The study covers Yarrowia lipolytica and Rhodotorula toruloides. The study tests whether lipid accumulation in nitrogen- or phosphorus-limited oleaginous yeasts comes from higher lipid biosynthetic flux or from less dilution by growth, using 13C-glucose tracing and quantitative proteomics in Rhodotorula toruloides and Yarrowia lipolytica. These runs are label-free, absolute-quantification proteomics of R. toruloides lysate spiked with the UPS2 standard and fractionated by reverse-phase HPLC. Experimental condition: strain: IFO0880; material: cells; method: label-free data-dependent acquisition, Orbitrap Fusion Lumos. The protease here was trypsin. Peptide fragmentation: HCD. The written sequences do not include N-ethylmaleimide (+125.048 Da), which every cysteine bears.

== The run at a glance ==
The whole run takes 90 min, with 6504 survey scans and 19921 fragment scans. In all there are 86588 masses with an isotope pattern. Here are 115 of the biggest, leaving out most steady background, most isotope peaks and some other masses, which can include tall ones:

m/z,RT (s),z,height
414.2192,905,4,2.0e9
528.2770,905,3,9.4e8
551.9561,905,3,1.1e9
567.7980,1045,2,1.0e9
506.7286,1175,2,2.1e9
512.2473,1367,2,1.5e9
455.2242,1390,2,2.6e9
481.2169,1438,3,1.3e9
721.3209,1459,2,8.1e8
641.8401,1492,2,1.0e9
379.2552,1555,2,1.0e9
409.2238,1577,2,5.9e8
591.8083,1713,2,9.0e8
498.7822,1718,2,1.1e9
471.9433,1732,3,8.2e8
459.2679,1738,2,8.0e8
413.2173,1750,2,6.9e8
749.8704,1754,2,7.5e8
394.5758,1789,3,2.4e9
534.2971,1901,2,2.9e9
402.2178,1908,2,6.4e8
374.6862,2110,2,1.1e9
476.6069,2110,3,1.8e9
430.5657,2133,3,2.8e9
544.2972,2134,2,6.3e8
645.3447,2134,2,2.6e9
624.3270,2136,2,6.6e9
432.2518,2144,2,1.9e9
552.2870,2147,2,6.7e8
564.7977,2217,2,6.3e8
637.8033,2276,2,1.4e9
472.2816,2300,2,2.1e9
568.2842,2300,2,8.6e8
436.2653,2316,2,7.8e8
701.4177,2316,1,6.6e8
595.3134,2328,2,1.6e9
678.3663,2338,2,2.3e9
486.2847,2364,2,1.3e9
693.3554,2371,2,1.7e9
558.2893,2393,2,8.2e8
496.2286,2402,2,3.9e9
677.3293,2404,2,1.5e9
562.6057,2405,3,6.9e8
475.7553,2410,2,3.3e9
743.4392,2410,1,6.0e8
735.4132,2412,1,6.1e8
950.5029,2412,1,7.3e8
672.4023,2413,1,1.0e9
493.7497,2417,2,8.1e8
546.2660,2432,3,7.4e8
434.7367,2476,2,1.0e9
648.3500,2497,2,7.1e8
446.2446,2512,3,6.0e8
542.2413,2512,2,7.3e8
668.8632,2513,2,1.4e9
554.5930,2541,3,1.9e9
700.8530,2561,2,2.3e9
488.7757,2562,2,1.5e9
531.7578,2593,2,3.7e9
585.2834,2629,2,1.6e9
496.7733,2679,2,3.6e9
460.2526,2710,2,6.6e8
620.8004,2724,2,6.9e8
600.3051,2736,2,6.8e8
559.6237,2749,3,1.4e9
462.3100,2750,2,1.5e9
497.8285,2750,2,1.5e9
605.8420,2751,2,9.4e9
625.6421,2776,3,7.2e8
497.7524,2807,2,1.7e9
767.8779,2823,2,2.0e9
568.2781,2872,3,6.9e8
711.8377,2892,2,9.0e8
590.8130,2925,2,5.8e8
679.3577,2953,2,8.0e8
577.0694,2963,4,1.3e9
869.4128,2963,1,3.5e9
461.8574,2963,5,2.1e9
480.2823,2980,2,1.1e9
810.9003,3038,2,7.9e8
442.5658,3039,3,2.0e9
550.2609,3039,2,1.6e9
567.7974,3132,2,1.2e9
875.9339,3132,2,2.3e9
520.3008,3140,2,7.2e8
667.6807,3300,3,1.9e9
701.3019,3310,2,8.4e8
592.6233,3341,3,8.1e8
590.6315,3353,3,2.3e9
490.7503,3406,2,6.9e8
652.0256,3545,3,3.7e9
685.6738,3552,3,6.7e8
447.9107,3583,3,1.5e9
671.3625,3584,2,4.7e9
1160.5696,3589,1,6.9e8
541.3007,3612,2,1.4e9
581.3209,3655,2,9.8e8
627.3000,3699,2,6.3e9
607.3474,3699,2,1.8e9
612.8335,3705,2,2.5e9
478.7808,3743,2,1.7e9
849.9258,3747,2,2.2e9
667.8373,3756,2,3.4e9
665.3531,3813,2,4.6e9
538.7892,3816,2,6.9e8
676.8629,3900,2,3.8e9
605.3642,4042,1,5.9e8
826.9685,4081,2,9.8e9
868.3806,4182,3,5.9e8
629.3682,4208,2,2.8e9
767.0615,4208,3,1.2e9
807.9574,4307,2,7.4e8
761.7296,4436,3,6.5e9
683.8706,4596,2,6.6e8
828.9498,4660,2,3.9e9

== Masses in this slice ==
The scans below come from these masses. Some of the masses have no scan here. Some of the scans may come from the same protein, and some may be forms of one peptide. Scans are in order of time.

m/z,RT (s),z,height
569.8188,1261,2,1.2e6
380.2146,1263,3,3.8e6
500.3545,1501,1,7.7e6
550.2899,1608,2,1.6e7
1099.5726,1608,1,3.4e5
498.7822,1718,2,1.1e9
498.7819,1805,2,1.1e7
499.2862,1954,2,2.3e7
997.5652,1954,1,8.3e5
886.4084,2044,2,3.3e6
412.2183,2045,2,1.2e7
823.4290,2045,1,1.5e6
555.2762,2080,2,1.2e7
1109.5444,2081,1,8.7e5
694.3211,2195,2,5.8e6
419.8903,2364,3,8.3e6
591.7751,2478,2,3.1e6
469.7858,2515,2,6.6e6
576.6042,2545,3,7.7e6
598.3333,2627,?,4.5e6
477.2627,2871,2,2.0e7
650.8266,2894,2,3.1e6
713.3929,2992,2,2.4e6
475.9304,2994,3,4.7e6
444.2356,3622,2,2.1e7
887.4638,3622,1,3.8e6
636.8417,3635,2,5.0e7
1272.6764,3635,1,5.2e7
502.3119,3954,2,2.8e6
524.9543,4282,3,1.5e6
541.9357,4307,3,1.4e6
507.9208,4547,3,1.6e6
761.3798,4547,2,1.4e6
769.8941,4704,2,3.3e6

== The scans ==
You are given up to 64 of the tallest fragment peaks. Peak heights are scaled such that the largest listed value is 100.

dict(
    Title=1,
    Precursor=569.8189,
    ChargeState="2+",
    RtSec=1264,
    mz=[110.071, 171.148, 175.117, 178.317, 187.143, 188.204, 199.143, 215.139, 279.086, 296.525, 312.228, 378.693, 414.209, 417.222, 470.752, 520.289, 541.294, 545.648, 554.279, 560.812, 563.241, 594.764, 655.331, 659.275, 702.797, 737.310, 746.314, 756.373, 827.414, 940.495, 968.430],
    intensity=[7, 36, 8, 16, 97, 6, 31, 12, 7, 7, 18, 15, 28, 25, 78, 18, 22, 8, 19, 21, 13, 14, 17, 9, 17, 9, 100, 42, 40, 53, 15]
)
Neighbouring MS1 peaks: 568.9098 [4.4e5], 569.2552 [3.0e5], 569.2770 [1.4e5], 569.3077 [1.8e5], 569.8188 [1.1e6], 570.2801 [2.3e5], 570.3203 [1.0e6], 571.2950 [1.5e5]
Peptide candidates:
1. VVLATTHGAGGR, probability 99%
From: DNA helicase (AAT19DRAFT_9904, A0A2T0A1A7)
Matched peaks: 175.117 (y1+), 417.222 (y5+), 554.279 (y6+), 655.331 (y7+), 756.373 (y8+), 378.693 (y8++), 827.414 (y9+), 414.209 (y9++), 940.495 (y10+), 470.752 (y10++), 520.289 (y11++), 199.143 (b2+), 312.228 (b3+), 171.148 (a2+), 560.812 (parent-H2O++), 110.071 (H immonium)

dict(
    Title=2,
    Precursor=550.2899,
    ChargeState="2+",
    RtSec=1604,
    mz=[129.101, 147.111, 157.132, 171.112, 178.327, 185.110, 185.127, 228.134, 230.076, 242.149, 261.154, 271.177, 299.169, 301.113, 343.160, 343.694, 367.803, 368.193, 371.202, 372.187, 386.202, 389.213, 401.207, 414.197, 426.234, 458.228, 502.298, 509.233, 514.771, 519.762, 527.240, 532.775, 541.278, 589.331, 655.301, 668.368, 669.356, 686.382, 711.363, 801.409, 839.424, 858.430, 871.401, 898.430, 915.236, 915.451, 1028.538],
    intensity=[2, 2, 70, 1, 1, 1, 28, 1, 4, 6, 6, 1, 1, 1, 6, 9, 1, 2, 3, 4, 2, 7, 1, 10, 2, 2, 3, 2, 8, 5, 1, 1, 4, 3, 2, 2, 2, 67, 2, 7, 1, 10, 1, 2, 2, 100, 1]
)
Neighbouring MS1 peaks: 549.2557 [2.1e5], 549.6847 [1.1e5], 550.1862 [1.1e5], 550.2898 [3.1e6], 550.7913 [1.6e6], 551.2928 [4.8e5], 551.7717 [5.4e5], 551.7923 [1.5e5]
Peptide candidates:
1. ALGGDPSIQNK, probability 99%
From: BY PROTMAP: gi|342321228|gb|EGU13163.1| Nucleoporin-interacting protein NIC96 [Rhodotorula glutinis ATCC 204091] (FGENESH: predicted gene_7.4, A0A0K3CFL4)
Matched peaks: 147.111 (y1+), 261.154 (y2+), 389.213 (y3+), 502.298 (y4+), 589.331 (y5+), 686.382 (y6+), 343.694 (y6++), 801.409 (y7+), 401.207 (y7++), 858.430 (y8+), 915.451 (y9+), 458.228 (y9++), 1028.538 (y10+), 514.771 (y10++), 185.127 (b2+), 242.149 (b3+), 299.169 (b4+), 414.197 (b5+), 711.363 (b8+), 839.424 (b9+), 129.101 (y1-H2O+), 371.202 (y3-H2O+), 372.187 (y3-NH3+), 668.368 (y6-H2O+), 669.356 (y6-NH3+), 898.430 (y9-NH3+), 157.132 (a2+), 271.177 (a4+), 386.202 (a5+), 541.278 (parent-H2O++), 171.112 (int(LG)), 228.134 (int(LGG)), 230.076 (int(GGD)), 343.160 (int(LGGD)), 426.234 (int(PSIQ))

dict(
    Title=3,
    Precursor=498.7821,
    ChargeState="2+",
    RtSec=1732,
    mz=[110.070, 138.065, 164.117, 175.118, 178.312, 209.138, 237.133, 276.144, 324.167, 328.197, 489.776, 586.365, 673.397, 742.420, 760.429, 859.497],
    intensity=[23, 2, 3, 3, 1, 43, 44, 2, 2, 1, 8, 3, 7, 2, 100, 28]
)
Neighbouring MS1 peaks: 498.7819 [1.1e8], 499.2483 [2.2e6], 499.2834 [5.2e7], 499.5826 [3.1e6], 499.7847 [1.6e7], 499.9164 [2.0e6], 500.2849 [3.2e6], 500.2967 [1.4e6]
Peptide candidates:
1. HVSSGALGLR, probability 99%
From: homocitrate synthase (AAT19DRAFT_14856, A0A2T0A909)
Matched peaks: 175.118 (y1+), 586.365 (y6+), 673.397 (y7+), 760.429 (y8+), 859.497 (y9+), 237.133 (b2+), 324.167 (b3+), 328.197 (y3-NH3+), 742.420 (y8-H2O+), 209.138 (a2+), 489.776 (parent-H2O++), 110.070 (H immonium)

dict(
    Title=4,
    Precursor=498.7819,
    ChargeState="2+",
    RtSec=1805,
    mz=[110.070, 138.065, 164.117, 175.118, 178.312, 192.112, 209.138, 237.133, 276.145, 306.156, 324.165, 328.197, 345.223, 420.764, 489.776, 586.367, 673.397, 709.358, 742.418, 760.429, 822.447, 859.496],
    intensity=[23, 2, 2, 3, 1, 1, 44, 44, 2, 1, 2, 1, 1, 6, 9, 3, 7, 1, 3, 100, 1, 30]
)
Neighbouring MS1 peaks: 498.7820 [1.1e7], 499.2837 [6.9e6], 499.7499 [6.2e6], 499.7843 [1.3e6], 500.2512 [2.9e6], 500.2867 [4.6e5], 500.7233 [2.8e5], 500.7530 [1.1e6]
The same precursor as scan 3. Recurring here: scan 3's b2+, b3+, y1+, y6+, y7+, y8+ and y9+.
Peptide candidates:
1. HVSSGALGLR, probability 99%
From: homocitrate synthase (AAT19DRAFT_14856, A0A2T0A909)
Matched peaks: 175.118 (y1+), 345.223 (y3+), 586.367 (y6+), 673.397 (y7+), 760.429 (y8+), 859.496 (y9+), 237.133 (b2+), 324.165 (b3+), 709.358 (b8+), 822.447 (b9+), 328.197 (y3-NH3+), 742.418 (y8-H2O+), 306.156 (b3-H2O+), 209.138 (a2+), 489.776 (parent-H2O++), 110.070 (H immonium)

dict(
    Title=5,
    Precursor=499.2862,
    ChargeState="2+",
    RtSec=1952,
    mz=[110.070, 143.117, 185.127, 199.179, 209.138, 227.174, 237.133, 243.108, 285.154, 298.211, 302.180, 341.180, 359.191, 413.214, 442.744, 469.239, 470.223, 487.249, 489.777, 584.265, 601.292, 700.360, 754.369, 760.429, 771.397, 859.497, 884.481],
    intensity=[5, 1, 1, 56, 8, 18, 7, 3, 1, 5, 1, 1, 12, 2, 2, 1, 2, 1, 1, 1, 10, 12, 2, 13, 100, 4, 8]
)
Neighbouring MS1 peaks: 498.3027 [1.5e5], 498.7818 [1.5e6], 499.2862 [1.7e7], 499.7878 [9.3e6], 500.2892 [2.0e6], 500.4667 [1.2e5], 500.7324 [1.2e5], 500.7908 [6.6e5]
Peptide candidates:
1. LIAVNQPDK, probability 99%
From: P-loop containing nucleoside triphosphate hydrolase protein (AAT19DRAFT_12209, A0A2T0AFJ9)
Matched peaks: 359.191 (y3+), 487.249 (y4+), 601.292 (y5+), 700.360 (y6+), 771.397 (y7+), 884.481 (y8+), 442.744 (y8++), 227.174 (b2+), 298.211 (b3+), 341.180 (y3-H2O+), 469.239 (y4-H2O+), 470.223 (y4-NH3+), 584.265 (y5-NH3+), 754.369 (y7-NH3+), 199.179 (a2+), 185.127 (int(IA)), 243.108 (int(NQ)), 285.154 (int(AVN)), 413.214 (int(AVNQ))

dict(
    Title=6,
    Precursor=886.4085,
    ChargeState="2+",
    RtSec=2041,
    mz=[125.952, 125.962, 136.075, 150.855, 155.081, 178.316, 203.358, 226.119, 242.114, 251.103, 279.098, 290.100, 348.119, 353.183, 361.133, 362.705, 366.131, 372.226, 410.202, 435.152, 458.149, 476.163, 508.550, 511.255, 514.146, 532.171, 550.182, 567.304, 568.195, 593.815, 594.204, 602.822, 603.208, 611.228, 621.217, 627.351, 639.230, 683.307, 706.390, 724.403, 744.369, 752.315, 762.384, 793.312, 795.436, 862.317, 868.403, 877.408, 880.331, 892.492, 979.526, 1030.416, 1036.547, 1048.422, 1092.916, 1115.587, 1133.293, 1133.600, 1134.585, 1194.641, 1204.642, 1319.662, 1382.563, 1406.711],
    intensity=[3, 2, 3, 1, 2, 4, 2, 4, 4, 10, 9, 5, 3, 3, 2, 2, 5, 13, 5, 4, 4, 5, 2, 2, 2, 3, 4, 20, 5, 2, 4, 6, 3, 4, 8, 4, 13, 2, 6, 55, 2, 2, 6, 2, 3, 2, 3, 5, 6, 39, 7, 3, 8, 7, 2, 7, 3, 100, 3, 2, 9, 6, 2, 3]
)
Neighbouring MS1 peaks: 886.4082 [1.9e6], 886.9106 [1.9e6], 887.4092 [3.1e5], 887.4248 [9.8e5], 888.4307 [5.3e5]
Peptide candidates:
1. DYSSDAPGSPAPPGTPQK, probability 99%
From: P-loop containing nucleoside triphosphate hydrolase protein (AAT19DRAFT_12209, A0A2T0AFJ9)
Matched peaks: 372.226 (y3+), 627.351 (y6+), 724.403 (y7+), 795.436 (y8+), 892.492 (y9+), 979.526 (y10+), 1036.547 (y11+), 1133.600 (y12+), 567.304 (y12++), 1204.642 (y13+), 602.822 (y13++), 1319.662 (y14+), 1406.711 (y15+), 279.098 (b2+), 366.131 (b3+), 568.195 (b5+), 639.230 (b6+), 793.312 (b8+), 880.331 (b9+), 1048.422 (b11+), 706.390 (y7-H2O+), 1115.587 (y12-H2O+), 593.815 (y13-H2O++), 348.119 (b3-H2O+), 435.152 (b4-H2O+), 550.182 (b5-H2O+), 621.217 (b6-H2O+), 862.317 (b9-H2O+), 1030.416 (b11-H2O+), 251.103 (a2+), 877.408 (parent-H2O++), 155.081 (int(PG)), 226.119 (int(PQ)), 242.114 (int(PGS)), 290.100 (int(SSD)), 353.183 (int(SPAP)), 410.202 (int(PGSPA)), 136.075 (Y immonium)

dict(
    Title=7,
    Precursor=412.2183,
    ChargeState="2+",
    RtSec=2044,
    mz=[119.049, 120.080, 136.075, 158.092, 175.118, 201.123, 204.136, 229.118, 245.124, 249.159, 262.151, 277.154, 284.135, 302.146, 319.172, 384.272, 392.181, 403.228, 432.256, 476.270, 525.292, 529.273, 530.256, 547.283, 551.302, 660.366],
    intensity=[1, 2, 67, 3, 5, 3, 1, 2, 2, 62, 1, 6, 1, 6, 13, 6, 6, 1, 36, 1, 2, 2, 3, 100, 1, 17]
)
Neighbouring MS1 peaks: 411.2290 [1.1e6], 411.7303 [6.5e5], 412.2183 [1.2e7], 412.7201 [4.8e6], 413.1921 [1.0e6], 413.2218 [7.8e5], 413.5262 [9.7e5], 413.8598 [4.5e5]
Peptide candidates:
1. YIDIGSR, probability 99%
From: homocitrate synthase (AAT19DRAFT_14856, A0A2T0A909)
Matched peaks: 175.118 (y1+), 262.151 (y2+), 319.172 (y3+), 432.256 (y4+), 547.283 (y5+), 660.366 (y6+), 277.154 (b2+), 392.181 (b3+), 158.092 (y1-NH3+), 245.124 (y2-NH3+), 302.146 (y3-NH3+), 529.273 (y5-H2O+), 530.256 (y5-NH3+), 249.159 (a2+), 201.123 (int(ID-CO)), 229.118 (int(ID)), 136.075 (Y immonium)

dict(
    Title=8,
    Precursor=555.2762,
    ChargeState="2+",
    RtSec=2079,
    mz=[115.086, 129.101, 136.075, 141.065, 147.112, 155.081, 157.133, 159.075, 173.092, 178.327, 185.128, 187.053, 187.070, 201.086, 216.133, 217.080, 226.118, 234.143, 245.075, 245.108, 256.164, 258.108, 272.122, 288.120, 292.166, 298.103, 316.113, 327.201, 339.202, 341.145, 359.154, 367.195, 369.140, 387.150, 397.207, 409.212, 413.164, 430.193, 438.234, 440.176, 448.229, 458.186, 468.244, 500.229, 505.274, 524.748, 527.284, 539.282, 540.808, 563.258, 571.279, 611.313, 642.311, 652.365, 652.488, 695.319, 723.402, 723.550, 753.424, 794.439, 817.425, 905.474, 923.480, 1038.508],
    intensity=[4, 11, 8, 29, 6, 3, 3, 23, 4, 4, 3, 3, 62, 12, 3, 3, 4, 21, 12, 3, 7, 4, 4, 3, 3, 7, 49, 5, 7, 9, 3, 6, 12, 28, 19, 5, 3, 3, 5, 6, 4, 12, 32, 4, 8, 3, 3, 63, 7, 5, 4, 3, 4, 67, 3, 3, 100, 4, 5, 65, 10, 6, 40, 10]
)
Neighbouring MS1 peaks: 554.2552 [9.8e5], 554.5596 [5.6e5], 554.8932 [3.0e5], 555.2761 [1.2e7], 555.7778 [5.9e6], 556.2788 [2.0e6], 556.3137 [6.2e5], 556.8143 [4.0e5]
Peptide candidates:
1. ADEAALAAYSK, probability 99%
From: Glycosyltransferase family 49 protein (FGENESH: predicted gene_9.291, A0A0K3CH86)
Matched peaks: 147.112 (y1+), 234.143 (y2+), 397.207 (y3+), 468.244 (y4+), 539.282 (y5+), 652.365 (y6+), 723.402 (y7+), 794.439 (y8+), 923.480 (y9+), 1038.508 (y10+), 187.070 (b2+), 316.113 (b3+), 387.150 (b4+), 458.186 (b5+), 642.311 (b7+), 129.101 (y1-H2O+), 216.133 (y2-H2O+), 905.474 (y9-H2O+), 298.103 (b3-H2O+), 369.140 (b4-H2O+), 440.176 (b5-H2O+), 159.075 (a2+), 288.120 (a3+), 359.154 (a4+), 430.193 (a5+), 157.133 (int(AL-CO)), 173.092 (int(EA-CO)), 185.128 (int(AL)), 201.086 (int(EA)), 217.080 (int(DE-CO)), 245.075 (int(DE)), 256.164 (int(AAL)), 272.122 (int(EAA)), 327.201 (int(AALA)), 136.075 (Y immonium)

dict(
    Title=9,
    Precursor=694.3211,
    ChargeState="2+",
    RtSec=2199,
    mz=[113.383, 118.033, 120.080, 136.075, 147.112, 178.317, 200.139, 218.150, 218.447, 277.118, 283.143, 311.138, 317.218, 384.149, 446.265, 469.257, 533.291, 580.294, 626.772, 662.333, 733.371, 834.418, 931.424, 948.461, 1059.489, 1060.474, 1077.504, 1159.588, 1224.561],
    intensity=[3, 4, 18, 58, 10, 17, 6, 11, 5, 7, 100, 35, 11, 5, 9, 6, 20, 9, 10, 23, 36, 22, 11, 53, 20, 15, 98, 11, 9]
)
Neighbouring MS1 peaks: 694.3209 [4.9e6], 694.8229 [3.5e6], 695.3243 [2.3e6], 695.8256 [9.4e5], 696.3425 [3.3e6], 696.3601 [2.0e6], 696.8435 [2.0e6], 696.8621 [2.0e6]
Peptide candidates:
1. YFENTAESEVAK, probability 99%
From: Glutathione-S-transferase (AAT19DRAFT_16750, A0A2T0A4G8)
Matched peaks: 147.112 (y1+), 218.150 (y2+), 317.218 (y3+), 533.291 (y5+), 662.333 (y6+), 733.371 (y7+), 834.418 (y8+), 948.461 (y9+), 1077.504 (y10+), 1224.561 (y11+), 311.138 (b2+), 200.139 (y2-H2O+), 1059.489 (y10-H2O+), 1060.474 (y10-NH3+), 283.143 (a2+), 277.118 (int(FE)), 120.080 (F immonium), 136.075 (Y immonium)

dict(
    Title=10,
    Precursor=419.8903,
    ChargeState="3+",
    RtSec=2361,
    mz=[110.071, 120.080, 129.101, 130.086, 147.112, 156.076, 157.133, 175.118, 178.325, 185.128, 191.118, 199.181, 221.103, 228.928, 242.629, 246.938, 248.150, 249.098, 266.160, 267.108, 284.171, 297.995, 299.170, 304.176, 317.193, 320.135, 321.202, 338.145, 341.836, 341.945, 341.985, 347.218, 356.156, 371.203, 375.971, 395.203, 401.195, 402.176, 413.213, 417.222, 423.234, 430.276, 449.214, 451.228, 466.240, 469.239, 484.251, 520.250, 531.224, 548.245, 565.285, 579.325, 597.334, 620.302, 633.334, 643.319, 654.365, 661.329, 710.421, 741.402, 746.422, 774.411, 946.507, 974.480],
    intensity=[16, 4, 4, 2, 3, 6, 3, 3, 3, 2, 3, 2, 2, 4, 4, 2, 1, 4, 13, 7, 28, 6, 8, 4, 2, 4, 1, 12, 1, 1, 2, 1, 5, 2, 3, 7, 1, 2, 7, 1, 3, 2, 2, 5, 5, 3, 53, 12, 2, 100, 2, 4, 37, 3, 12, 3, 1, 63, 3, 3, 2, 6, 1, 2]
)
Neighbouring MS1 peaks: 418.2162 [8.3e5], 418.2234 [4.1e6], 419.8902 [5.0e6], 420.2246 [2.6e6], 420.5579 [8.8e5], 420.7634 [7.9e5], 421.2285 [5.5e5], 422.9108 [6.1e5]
Peptide candidates:
1. RFDELLAEHK, probability 99%
From: homocitrate synthase (AAT19DRAFT_14856, A0A2T0A909)
Matched peaks: 147.112 (y1+), 284.171 (y2+), 413.213 (y3+), 484.251 (y4+), 242.629 (y4++), 597.334 (y5+), 299.170 (y5++), 710.421 (y6+), 304.176 (b2+), 548.245 (b4+), 661.329 (b5+), 774.411 (b6+), 129.101 (y1-H2O+), 130.086 (y1-NH3+), 266.160 (y2-H2O+), 395.203 (y3-H2O+), 466.240 (y4-H2O+), 579.325 (y5-H2O+), 401.195 (b3-H2O+), 402.176 (b3-NH3+), 531.224 (b4-NH3+), 643.319 (b5-H2O+), 520.250 (a4+), 633.334 (a5+), 746.422 (a6+), 157.133 (int(LA-CO)), 185.128 (int(LA)), 249.098 (int(EH-H2O)), 267.108 (int(EH)), 320.135 (int(AEH-H2O)), 338.145 (int(AEH)), 451.228 (int(LAEH)), 110.071 (H immonium), 120.080 (F immonium)

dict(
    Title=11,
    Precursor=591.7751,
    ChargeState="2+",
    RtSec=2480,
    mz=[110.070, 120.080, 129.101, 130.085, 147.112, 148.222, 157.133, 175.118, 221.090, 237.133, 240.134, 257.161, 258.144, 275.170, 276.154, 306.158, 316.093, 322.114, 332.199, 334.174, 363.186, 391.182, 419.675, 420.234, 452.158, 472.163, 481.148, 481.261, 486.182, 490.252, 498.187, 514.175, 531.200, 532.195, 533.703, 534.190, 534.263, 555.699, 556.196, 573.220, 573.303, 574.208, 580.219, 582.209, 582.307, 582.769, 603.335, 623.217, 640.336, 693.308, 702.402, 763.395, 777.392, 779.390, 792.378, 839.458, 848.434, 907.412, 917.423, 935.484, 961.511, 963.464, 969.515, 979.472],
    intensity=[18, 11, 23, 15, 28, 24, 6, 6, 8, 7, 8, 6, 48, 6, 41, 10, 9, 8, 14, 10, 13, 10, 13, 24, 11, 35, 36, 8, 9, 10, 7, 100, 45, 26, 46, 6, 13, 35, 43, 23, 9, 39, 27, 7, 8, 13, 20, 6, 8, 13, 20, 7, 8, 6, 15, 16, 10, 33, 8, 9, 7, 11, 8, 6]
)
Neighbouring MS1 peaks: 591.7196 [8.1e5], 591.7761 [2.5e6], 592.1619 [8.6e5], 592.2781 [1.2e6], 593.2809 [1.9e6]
Peptide candidates:
1. DCHVIVDEK, probability 99%
From: RBR-type E3 ubiquitin transferase (FGENESH: predicted gene_9.93, A0A0K3CNY1)
Matched peaks: 147.112 (y1+), 276.154 (y2+), 391.182 (y3+), 490.252 (y4+), 603.335 (y5+), 702.402 (y6+), 839.458 (y7+), 420.234 (y7++), 534.263 (y8++), 481.148 (b3+), 580.219 (b4+), 693.308 (b5+), 792.378 (b6+), 907.412 (b7+), 129.101 (y1-H2O+), 130.085 (y1-NH3+), 258.144 (y2-H2O+), 316.093 (a2+), 582.769 (parent-H2O++), 110.070 (H immonium)

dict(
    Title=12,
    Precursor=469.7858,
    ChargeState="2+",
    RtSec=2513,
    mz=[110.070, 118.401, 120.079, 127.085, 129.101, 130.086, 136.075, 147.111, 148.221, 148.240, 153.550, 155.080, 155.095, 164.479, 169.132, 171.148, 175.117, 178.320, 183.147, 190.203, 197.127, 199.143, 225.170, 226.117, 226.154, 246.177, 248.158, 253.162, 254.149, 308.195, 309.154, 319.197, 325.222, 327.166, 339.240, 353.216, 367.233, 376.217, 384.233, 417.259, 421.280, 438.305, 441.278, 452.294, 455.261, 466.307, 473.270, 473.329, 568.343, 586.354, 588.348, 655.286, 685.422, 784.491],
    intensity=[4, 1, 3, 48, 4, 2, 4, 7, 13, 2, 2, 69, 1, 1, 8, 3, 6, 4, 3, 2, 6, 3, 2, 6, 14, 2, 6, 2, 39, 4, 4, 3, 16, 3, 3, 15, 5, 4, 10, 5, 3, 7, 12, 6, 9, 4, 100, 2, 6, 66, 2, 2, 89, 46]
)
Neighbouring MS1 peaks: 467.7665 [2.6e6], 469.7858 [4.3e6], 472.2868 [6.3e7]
Peptide candidates:
1. GPVVLPGATK, probability 99%
From: Smg-4/UPF3 family-domain containing protein (FGENESH: predicted gene_7.98, A0A0K3CGY6)
Matched peaks: 147.111 (y1+), 248.158 (y2+), 319.197 (y3+), 376.217 (y4+), 473.270 (y5+), 586.354 (y6+), 685.422 (y7+), 784.491 (y8+), 441.278 (y9++), 155.080 (b2+), 254.149 (b3+), 353.216 (b4+), 466.307 (b5+), 129.101 (y1-H2O+), 130.086 (y1-NH3+), 455.261 (y5-H2O+), 568.343 (y6-H2O+), 384.233 (y8-NH3++), 127.085 (a2+), 226.154 (a3+), 325.222 (a4+), 438.305 (a5+), 169.132 (int(PV-CO)), 171.148 (int(VV-CO)), 197.127 (int(PV)), 199.143 (int(VV)), 226.117 (int(PGA)), 327.166 (int(PGAT)), 367.233 (int(VLPG))

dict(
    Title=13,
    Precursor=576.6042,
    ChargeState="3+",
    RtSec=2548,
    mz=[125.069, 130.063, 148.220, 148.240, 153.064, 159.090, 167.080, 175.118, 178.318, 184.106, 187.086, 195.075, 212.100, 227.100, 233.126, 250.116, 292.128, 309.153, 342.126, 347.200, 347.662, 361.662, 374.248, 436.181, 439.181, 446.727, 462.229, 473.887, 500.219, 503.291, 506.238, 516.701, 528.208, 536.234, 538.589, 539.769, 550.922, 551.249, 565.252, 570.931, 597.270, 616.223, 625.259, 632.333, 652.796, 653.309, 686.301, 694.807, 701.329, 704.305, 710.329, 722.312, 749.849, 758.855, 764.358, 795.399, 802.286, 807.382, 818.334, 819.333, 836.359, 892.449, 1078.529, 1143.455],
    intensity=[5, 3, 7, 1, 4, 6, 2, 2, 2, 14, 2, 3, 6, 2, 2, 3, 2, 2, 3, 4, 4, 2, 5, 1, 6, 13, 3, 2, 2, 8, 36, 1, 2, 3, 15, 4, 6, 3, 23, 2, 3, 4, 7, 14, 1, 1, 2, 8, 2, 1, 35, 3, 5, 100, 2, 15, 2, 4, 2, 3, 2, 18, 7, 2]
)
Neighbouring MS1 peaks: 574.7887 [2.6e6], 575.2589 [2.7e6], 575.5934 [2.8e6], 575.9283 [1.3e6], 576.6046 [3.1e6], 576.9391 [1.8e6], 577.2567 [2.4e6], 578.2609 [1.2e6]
Peptide candidates:
1. NPPPEDWPYEEARK, probability 99%
From: Flap endonuclease 1 (FGENESH: predicted gene_14.64, A0A0K3CNS9)
Matched peaks: 374.248 (y3+), 503.291 (y4+), 632.333 (y5+), 795.399 (y6+), 892.449 (y7+), 446.727 (y7++), 1078.529 (y8+), 539.769 (y8++), 710.329 (y11++), 473.887 (y11+++), 758.855 (y12++), 506.238 (y12+++), 807.382 (y13++), 538.589 (y13+++), 212.100 (b2+), 309.153 (b3+), 836.359 (b7+), 652.796 (y10-H2O++), 701.329 (y11-H2O++), 749.849 (y12-H2O++), 195.075 (b2-NH3+), 292.128 (b3-NH3+), 818.334 (b7-H2O+), 819.333 (b7-NH3+), 184.106 (a2+), 570.931 (parent-NH3+++), 227.100 (int(PE)), 342.126 (int(PED)), 439.181 (int(PPED)), 528.208 (int(PEDW)), 536.234 (int(PPPED)), 625.259 (int(PPEDW)), 722.312 (int(PPPEDW)), 159.090 (W immonium)

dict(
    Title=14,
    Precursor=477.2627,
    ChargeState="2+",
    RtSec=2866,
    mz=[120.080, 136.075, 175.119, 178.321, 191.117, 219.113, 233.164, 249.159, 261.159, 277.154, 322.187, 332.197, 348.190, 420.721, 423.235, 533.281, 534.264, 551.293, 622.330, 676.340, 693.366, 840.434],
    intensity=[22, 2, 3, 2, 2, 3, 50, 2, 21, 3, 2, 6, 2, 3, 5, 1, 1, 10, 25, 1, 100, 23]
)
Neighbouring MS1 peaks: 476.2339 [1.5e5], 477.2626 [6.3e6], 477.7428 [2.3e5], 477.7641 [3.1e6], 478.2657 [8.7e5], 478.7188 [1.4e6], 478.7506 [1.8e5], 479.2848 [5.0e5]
Peptide candidates:
1. LFAAQTFR, probability 99%
From: Armadillo-type fold (AAT19DRAFT_13860, A0A2T0AA13)
Matched peaks: 175.119 (y1+), 322.187 (y2+), 423.235 (y3+), 551.293 (y4+), 622.330 (y5+), 693.366 (y6+), 840.434 (y7+), 420.721 (y7++), 261.159 (b2+), 332.197 (b3+), 533.281 (y4-H2O+), 534.264 (y4-NH3+), 676.340 (y6-NH3+), 233.164 (a2+), 191.117 (int(FA-CO)), 219.113 (int(FA)), 120.080 (F immonium)

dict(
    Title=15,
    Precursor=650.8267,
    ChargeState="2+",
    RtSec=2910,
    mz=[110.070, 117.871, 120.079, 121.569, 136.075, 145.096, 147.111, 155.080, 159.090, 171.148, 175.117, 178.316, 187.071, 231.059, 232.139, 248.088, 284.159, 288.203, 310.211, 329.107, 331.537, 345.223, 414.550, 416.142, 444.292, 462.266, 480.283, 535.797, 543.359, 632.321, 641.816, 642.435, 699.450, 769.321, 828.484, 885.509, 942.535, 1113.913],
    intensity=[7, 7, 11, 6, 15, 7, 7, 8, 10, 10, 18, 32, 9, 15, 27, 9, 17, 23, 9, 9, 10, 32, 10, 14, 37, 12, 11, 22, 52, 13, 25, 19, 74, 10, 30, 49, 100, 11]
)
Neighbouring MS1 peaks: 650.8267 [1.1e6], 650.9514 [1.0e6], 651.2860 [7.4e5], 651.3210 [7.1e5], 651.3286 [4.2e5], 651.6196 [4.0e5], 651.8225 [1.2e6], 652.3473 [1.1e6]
Peptide candidates:
1. DDQGGEGVVVLGR, probability 99%
From: RHTO0S06e00628g1_1 (RHTO0S_06e00628g, A0A061AUQ5)
Matched peaks: 175.117 (y1+), 232.139 (y2+), 345.223 (y3+), 444.292 (y4+), 543.359 (y5+), 642.435 (y6+), 699.450 (y7+), 828.484 (y8+), 885.509 (y9+), 942.535 (y10+), 535.797 (y11++), 231.059 (b2+), 416.142 (b4+), 641.816 (parent-H2O++), 187.071 (int(GE))

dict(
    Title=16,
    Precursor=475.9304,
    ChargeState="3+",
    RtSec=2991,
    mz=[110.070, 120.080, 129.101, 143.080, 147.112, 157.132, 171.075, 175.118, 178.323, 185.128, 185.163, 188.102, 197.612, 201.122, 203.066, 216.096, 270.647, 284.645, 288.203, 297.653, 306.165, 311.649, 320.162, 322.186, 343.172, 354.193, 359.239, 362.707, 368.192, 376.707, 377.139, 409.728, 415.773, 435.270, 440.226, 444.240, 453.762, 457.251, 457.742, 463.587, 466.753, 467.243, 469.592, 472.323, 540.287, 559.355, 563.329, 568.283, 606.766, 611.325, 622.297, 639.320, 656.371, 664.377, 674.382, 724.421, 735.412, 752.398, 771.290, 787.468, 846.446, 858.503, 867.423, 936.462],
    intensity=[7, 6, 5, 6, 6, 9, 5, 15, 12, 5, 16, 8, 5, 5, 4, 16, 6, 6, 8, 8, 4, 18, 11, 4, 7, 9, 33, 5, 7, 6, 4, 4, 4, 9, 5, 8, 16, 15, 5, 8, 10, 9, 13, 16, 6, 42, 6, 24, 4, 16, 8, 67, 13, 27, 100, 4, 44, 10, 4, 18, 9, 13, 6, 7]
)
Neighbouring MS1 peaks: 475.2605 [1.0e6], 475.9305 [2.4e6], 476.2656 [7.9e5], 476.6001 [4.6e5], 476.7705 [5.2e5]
Peptide candidates:
1. GREPQALDSLAIR, probability 99%
From: RBR-type E3 ubiquitin transferase (FGENESH: predicted gene_9.93, A0A0K3CNY1)
Matched peaks: 175.118 (y1+), 288.203 (y2+), 359.239 (y3+), 472.323 (y4+), 559.355 (y5+), 674.382 (y6+), 787.468 (y7+), 858.503 (y8+), 343.172 (b3+), 440.226 (b4+), 568.283 (b5+), 284.645 (b5++), 639.320 (b6+), 320.162 (b6++), 752.398 (b7+), 376.707 (b7++), 867.423 (b8+), 656.371 (y6-H2O+), 622.297 (b6-NH3+), 311.649 (b6-NH3++), 368.192 (b7-NH3++), 936.462 (b9-H2O+), 540.287 (a5+), 611.325 (a6+), 157.132 (int(AL-CO)), 185.128 (int(AL)), 201.122 (int(SL)), 203.066 (int(DS))

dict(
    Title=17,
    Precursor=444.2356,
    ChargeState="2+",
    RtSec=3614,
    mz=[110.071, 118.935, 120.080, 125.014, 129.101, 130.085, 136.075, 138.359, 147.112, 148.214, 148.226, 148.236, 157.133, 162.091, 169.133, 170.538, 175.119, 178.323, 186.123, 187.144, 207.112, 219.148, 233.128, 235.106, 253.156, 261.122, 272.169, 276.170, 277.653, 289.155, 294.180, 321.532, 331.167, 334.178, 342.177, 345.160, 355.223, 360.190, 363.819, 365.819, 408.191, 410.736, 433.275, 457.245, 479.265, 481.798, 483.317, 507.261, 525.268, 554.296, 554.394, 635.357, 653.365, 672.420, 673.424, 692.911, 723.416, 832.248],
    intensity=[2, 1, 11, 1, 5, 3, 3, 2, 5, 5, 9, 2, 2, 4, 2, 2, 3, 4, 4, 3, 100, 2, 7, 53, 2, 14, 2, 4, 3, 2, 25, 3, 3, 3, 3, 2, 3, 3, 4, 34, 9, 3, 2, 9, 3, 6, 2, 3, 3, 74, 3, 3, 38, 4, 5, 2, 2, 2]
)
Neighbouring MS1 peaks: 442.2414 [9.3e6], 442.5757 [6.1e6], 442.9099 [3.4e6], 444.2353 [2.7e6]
Peptide candidates:
1. SFVPYFK, probability 85%
From: BY PROTMAP: gi|342321228|gb|EGU13163.1| Nucleoporin-interacting protein NIC96 [Rhodotorula glutinis ATCC 204091] (FGENESH: predicted gene_7.4, A0A0K3CFL4)
Matched peaks: 147.112 (y1+), 294.180 (y2+), 457.245 (y3+), 554.296 (y4+), 277.653 (y4++), 653.365 (y5+), 235.106 (b2+), 334.178 (b3+), 129.101 (y1-H2O+), 130.085 (y1-NH3+), 276.170 (y2-H2O+), 207.112 (a2+), 233.128 (int(PY-CO)), 261.122 (int(PY)), 360.190 (int(VPY)), 408.191 (int(PYF)), 507.261 (int(FVPY)), 120.080 (F immonium), 136.075 (Y immonium)

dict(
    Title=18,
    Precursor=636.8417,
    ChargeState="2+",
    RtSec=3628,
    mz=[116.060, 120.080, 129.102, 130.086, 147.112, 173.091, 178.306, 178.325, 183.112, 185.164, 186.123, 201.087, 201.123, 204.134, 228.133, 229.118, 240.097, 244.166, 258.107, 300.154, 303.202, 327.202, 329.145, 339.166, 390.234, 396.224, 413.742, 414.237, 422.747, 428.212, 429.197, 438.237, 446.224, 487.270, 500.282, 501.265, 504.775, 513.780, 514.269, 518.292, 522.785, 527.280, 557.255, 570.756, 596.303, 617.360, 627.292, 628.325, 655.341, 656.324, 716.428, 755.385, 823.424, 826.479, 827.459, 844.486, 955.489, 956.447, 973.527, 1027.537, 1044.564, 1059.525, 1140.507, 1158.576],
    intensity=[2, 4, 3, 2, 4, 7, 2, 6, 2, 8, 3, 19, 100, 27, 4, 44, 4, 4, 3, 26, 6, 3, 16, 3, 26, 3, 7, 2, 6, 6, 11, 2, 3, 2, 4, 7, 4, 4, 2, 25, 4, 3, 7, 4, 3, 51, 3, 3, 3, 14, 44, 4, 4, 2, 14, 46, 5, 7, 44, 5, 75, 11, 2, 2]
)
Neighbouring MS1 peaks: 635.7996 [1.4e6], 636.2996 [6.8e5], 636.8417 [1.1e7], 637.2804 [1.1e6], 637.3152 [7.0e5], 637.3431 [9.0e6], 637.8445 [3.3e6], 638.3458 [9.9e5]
Peptide candidates:
1. DIAEQVVQSVGK, probability 99%
From: P-loop containing nucleoside triphosphate hydrolase protein (AAT19DRAFT_12209, A0A2T0AFJ9)
Matched peaks: 147.112 (y1+), 204.134 (y2+), 303.202 (y3+), 390.234 (y4+), 518.292 (y5+), 617.360 (y6+), 716.428 (y7+), 844.486 (y8+), 422.747 (y8++), 973.527 (y9+), 487.270 (y9++), 1044.564 (y10+), 522.785 (y10++), 229.118 (b2+), 300.154 (b3+), 429.197 (b4+), 557.255 (b5+), 656.324 (b6+), 755.385 (b7+), 129.102 (y1-H2O+), 130.086 (y1-NH3+), 186.123 (y2-H2O+), 500.282 (y5-H2O+), 501.265 (y5-NH3+), 826.479 (y8-H2O+), 827.459 (y8-NH3+), 413.742 (y8-H2O++), 414.237 (y8-NH3++), 1027.537 (y10-NH3+), 513.780 (y10-H2O++), 514.269 (y10-NH3++), 201.123 (a2+), 628.325 (parent-NH3++), 173.091 (int(AE-CO)), 201.087 (int(AE)), 228.133 (int(QV)), 240.097 (int(EQ-H2O)), 258.107 (int(EQ)), 327.202 (int(QVV)), 329.145 (int(AEQ)), 428.212 (int(AEQV))

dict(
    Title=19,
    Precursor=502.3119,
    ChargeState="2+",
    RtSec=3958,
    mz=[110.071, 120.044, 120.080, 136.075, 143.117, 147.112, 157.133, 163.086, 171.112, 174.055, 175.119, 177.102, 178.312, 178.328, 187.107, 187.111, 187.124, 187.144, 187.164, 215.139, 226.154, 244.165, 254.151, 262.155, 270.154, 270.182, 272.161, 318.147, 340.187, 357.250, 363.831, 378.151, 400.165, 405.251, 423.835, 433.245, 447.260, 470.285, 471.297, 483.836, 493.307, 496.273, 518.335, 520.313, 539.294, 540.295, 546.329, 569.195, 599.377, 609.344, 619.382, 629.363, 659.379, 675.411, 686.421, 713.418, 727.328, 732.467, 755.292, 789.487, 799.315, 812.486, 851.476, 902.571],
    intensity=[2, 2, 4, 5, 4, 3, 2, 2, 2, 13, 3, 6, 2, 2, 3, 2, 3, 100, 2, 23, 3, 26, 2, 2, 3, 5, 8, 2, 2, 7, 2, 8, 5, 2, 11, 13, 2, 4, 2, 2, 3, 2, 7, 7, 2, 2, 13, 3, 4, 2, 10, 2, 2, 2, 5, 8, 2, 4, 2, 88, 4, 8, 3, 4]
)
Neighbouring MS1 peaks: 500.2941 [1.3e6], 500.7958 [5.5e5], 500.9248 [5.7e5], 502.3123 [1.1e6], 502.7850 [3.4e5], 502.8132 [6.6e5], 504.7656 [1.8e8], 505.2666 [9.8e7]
Peptide candidates:
1. TLGLVYIPK, probability 99%
From: Uncharacterized protein (AAT19DRAFT_12120, A0A2T0AFC7)
Matched peaks: 147.112 (y1+), 244.165 (y2+), 357.250 (y3+), 520.313 (y4+), 619.382 (y5+), 732.467 (y6+), 789.487 (y7+), 902.571 (y8+), 215.139 (b2+), 272.161 (b3+), 226.154 (y2-H2O+), 254.151 (b3-H2O+), 629.363 (b6-H2O+), 187.144 (a2+), 493.307 (parent-H2O++), 143.117 (int(LG-CO)), 171.112 (int(LG)), 270.182 (int(GLV)), 433.245 (int(GLVY)), 136.075 (Y immonium)

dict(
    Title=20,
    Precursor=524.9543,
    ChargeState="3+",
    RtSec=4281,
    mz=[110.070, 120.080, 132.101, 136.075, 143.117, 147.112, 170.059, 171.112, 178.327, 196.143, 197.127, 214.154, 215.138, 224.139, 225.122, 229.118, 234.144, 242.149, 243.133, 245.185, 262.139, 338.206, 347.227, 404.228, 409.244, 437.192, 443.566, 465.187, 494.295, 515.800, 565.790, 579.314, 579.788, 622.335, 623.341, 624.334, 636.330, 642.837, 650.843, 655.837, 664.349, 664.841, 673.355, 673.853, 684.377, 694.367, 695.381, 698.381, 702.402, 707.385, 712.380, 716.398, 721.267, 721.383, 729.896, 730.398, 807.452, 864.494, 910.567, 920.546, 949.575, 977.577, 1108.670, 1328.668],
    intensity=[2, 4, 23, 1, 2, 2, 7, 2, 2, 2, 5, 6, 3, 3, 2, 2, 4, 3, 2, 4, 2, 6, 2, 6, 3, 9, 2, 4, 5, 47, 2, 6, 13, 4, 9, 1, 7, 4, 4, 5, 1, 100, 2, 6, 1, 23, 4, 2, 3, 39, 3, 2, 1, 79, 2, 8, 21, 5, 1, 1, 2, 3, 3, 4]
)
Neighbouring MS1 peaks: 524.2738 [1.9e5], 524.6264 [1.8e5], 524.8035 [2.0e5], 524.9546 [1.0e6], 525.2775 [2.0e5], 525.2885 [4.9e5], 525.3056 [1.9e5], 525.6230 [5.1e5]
Peptide candidates: unassigned

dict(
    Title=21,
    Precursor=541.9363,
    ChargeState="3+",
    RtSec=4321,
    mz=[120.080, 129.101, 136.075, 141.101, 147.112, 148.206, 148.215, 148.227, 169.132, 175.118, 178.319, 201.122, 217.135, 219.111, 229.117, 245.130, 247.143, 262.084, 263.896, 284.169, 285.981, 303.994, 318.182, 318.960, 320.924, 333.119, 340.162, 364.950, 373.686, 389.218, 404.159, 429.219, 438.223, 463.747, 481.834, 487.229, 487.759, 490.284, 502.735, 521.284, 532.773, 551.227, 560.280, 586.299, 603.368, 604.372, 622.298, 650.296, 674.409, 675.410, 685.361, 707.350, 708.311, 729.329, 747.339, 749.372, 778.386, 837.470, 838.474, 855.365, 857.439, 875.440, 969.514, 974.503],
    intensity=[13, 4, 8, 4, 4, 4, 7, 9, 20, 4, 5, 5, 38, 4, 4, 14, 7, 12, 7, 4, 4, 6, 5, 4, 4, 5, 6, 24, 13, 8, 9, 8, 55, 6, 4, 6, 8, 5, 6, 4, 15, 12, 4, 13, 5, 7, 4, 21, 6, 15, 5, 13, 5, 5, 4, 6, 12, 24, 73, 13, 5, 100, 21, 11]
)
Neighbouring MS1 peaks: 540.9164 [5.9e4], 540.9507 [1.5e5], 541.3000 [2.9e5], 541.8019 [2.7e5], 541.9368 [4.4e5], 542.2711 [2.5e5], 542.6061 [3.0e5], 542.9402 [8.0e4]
Peptide candidates:
1. GGM[+15.9949]AAFVVPAFEFHK, probability 99%
From: Glycosyltransferase family 49 protein (FGENESH: predicted gene_9.291, A0A0K3CH86)
Matched peaks: 147.112 (y1+), 284.169 (y2+), 560.280 (y4+), 707.350 (y5+), 778.386 (y6+), 875.440 (y7+), 438.223 (y7++), 974.503 (y8+), 487.759 (y8++), 262.084 (b3+), 333.119 (b4+), 404.159 (b5+), 551.227 (b6+), 650.296 (b7+), 749.372 (b8+), 129.101 (y1-H2O+), 857.439 (y7-H2O+), 429.219 (y7-H2O++), 340.162 (b5-CH4SO+), 487.229 (b6-CH4SO+), 586.299 (b7-CH4SO+), 685.361 (b8-CH4SO+), 622.298 (a7+), 318.182 (int(AFV)), 389.218 (int(AAFV)), 729.329 (int(PAFEFH)), 120.080 (F immonium)

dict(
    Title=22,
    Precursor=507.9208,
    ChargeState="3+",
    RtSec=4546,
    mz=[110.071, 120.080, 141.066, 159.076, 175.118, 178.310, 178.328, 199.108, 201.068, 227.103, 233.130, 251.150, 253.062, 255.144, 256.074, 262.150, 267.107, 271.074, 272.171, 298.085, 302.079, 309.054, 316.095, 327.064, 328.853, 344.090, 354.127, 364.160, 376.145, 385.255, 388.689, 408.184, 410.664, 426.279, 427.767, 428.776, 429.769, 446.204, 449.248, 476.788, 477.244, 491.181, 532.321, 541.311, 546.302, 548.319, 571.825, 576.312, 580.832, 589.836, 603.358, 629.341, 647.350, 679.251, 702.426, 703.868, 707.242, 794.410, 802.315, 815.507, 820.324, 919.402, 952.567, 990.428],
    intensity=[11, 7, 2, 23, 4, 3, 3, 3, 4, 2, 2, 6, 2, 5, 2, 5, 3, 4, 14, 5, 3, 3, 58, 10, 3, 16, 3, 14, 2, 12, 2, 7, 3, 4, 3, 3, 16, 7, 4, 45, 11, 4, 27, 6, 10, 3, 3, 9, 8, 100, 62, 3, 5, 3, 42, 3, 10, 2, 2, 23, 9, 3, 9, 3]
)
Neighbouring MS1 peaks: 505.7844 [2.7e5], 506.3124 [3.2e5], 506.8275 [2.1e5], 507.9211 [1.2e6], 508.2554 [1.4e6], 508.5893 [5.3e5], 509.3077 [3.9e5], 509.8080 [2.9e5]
Peptide candidates:
1. DCPEHLVAFLPR, probability 99%
From: Armadillo-type fold (AAT19DRAFT_13860, A0A2T0AA13)
Matched peaks: 175.118 (y1+), 272.171 (y2+), 385.255 (y3+), 532.321 (y4+), 603.358 (y5+), 702.426 (y6+), 815.507 (y7+), 952.567 (y8+), 476.788 (y8++), 541.311 (y9++), 589.836 (y10++), 703.868 (y11++), 344.090 (b2+), 707.242 (b5+), 354.127 (b5++), 820.324 (b6+), 410.664 (b6++), 919.402 (b7+), 990.428 (b8+), 255.144 (y2-NH3+), 580.832 (y10-H2O++), 802.315 (b6-H2O+), 316.095 (a2+), 679.251 (a5+), 199.108 (int(PE-CO)), 227.103 (int(PE)), 251.150 (int(HL)), 267.107 (int(EH)), 364.160 (int(PEH)), 477.244 (int(PEHL)), 576.312 (int(PEHLV)), 647.350 (int(PEHLVA)), 110.071 (H immonium), 120.080 (F immonium)

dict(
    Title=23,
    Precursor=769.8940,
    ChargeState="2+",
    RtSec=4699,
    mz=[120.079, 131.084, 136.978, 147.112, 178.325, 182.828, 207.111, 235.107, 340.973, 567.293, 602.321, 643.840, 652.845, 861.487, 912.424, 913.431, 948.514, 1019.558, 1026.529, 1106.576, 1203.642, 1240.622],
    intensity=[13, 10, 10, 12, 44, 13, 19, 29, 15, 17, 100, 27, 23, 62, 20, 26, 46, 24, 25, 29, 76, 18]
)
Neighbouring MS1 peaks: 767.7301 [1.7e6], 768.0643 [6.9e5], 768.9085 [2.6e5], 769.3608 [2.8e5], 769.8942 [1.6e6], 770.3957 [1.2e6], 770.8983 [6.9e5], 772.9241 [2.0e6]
Peptide candidates:
1. SFTPSASPFDTLIR, probability 90%
From: P-loop containing nucleoside triphosphate hydrolase protein (AAT19DRAFT_12209, A0A2T0AFJ9)
Matched peaks: 861.487 (y7+), 948.514 (y8+), 1019.558 (y9+), 1106.576 (y10+), 1203.642 (y11+), 602.321 (y11++), 652.845 (y12++), 235.107 (b2+), 643.840 (y12-H2O++), 207.111 (a2+), 120.079 (F immonium)

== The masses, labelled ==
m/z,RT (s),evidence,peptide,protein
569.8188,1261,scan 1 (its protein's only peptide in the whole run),VVLATTHGAGGR,DNA helicase (A0A2T0A1A7) (rests on one peptide)
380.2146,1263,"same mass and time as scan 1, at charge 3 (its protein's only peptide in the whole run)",VVLATTHGAGGR,DNA helicase (A0A2T0A1A7) (rests on one peptide)
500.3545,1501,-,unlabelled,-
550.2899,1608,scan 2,ALGGDPSIQNK,BY PROTMAP: gi|342321228|gb|EGU13163.1| Nucleoporin-interacting protein NIC96 [Rhodotorula glutinis ATCC 204091] (A0A0K3CFL4)
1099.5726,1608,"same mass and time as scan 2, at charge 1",ALGGDPSIQNK,BY PROTMAP: gi|342321228|gb|EGU13163.1| Nucleoporin-interacting protein NIC96 [Rhodotorula glutinis ATCC 204091] (A0A0K3CFL4)
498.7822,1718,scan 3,HVSSGALGLR,homocitrate synthase (A0A2T0A909)
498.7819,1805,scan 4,HVSSGALGLR,homocitrate synthase (A0A2T0A909)
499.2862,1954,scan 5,LIAVNQPDK,P-loop containing nucleoside triphosphate hydrolase protein (A0A2T0AFJ9)
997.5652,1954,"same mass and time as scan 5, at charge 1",LIAVNQPDK,P-loop containing nucleoside triphosphate hydrolase protein (A0A2T0AFJ9)
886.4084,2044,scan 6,DYSSDAPGSPAPPGTPQK,P-loop containing nucleoside triphosphate hydrolase protein (A0A2T0AFJ9)
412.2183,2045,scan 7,YIDIGSR,homocitrate synthase (A0A2T0A909)
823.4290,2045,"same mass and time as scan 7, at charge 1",YIDIGSR,homocitrate synthase (A0A2T0A909)
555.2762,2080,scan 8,ADEAALAAYSK,Glycosyltransferase family 49 protein (A0A0K3CH86)
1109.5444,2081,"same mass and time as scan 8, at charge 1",ADEAALAAYSK,Glycosyltransferase family 49 protein (A0A0K3CH86)
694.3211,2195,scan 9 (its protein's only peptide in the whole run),YFENTAESEVAK,Glutathione-S-transferase (A0A2T0A4G8) (rests on one peptide)
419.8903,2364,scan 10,RFDELLAEHK,homocitrate synthase (A0A2T0A909)
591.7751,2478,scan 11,DCHVIVDEK,RBR-type E3 ubiquitin transferase (A0A0K3CNY1)
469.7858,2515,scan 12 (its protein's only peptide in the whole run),GPVVLPGATK,Smg-4/UPF3 family-domain containing protein (A0A0K3CGY6) (rests on one peptide)
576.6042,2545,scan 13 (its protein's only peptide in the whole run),NPPPEDWPYEEARK,Flap endonuclease 1 (A0A0K3CNS9) (rests on one peptide)
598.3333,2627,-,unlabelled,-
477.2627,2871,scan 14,LFAAQTFR,Armadillo-type fold (A0A2T0AA13)
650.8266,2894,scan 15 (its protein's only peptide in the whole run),DDQGGEGVVVLGR,RHTO0S06e00628g1_1 (A0A061AUQ5) (rests on one peptide)
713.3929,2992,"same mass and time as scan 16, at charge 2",GREPQALDSLAIR,RBR-type E3 ubiquitin transferase (A0A0K3CNY1)
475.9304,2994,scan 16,GREPQALDSLAIR,RBR-type E3 ubiquitin transferase (A0A0K3CNY1)
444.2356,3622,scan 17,SFVPYFK,BY PROTMAP: gi|342321228|gb|EGU13163.1| Nucleoporin-interacting protein NIC96 [Rhodotorula glutinis ATCC 204091] (A0A0K3CFL4)
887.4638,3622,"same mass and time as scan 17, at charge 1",SFVPYFK,BY PROTMAP: gi|342321228|gb|EGU13163.1| Nucleoporin-interacting protein NIC96 [Rhodotorula glutinis ATCC 204091] (A0A0K3CFL4)
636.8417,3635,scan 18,DIAEQVVQSVGK,P-loop containing nucleoside triphosphate hydrolase protein (A0A2T0AFJ9)
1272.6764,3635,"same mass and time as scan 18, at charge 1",DIAEQVVQSVGK,P-loop containing nucleoside triphosphate hydrolase protein (A0A2T0AFJ9)
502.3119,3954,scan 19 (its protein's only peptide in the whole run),TLGLVYIPK,Uncharacterized protein (A0A2T0AFC7) (rests on one peptide)
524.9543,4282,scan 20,unlabelled,-
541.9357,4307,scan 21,GGM[+15.9949]AAFVVPAFEFHK,Glycosyltransferase family 49 protein (A0A0K3CH86)
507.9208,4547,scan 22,DCPEHLVAFLPR,Armadillo-type fold (A0A2T0AA13)
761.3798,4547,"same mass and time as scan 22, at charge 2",DCPEHLVAFLPR,Armadillo-type fold (A0A2T0AA13)
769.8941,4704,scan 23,SFTPSASPFDTLIR,P-loop containing nucleoside triphosphate hydrolase protein (A0A2T0AFJ9)

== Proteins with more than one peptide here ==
- Scans 2 and 17: 2 peptides of BY PROTMAP: gi|342321228|gb|EGU13163.1| Nucleoporin-interacting protein NIC96 [Rhodotorula glutinis ATCC 204091] (FGENESH: predicted gene_7.4, A0A0K3CFL4). These scans cover residues 1168-1178 and 1239-1245 of its 1753 residues.
- Scans 3, 4, 7 and 10: 3 peptides of homocitrate synthase (AAT19DRAFT_14856, A0A2T0A909). These scans cover residues 377-383, 437-446 and 450-459 of its 479 residues.
- Scans 5, 6, 18 and 23: 4 peptides of P-loop containing nucleoside triphosphate hydrolase protein (AAT19DRAFT_12209, A0A2T0AFJ9). These scans cover residues 19-32, 295-312, 407-418 and 602-610 of its 713 residues.
- Scans 8 and 21: 2 peptides of Glycosyltransferase family 49 protein (FGENESH: predicted gene_9.291, A0A0K3CH86). These scans cover residues 185-195 and 358-372 of its 569 residues.
- Scans 11 and 16: 2 peptides of RBR-type E3 ubiquitin transferase (FGENESH: predicted gene_9.93, A0A0K3CNY1). These scans cover residues 173-185 and 554-562 of its 885 residues.
- Scans 14 and 22: 2 peptides of Armadillo-type fold (AAT19DRAFT_13860, A0A2T0AA13). These scans cover residues 60-67 and 529-540 of its 920 residues.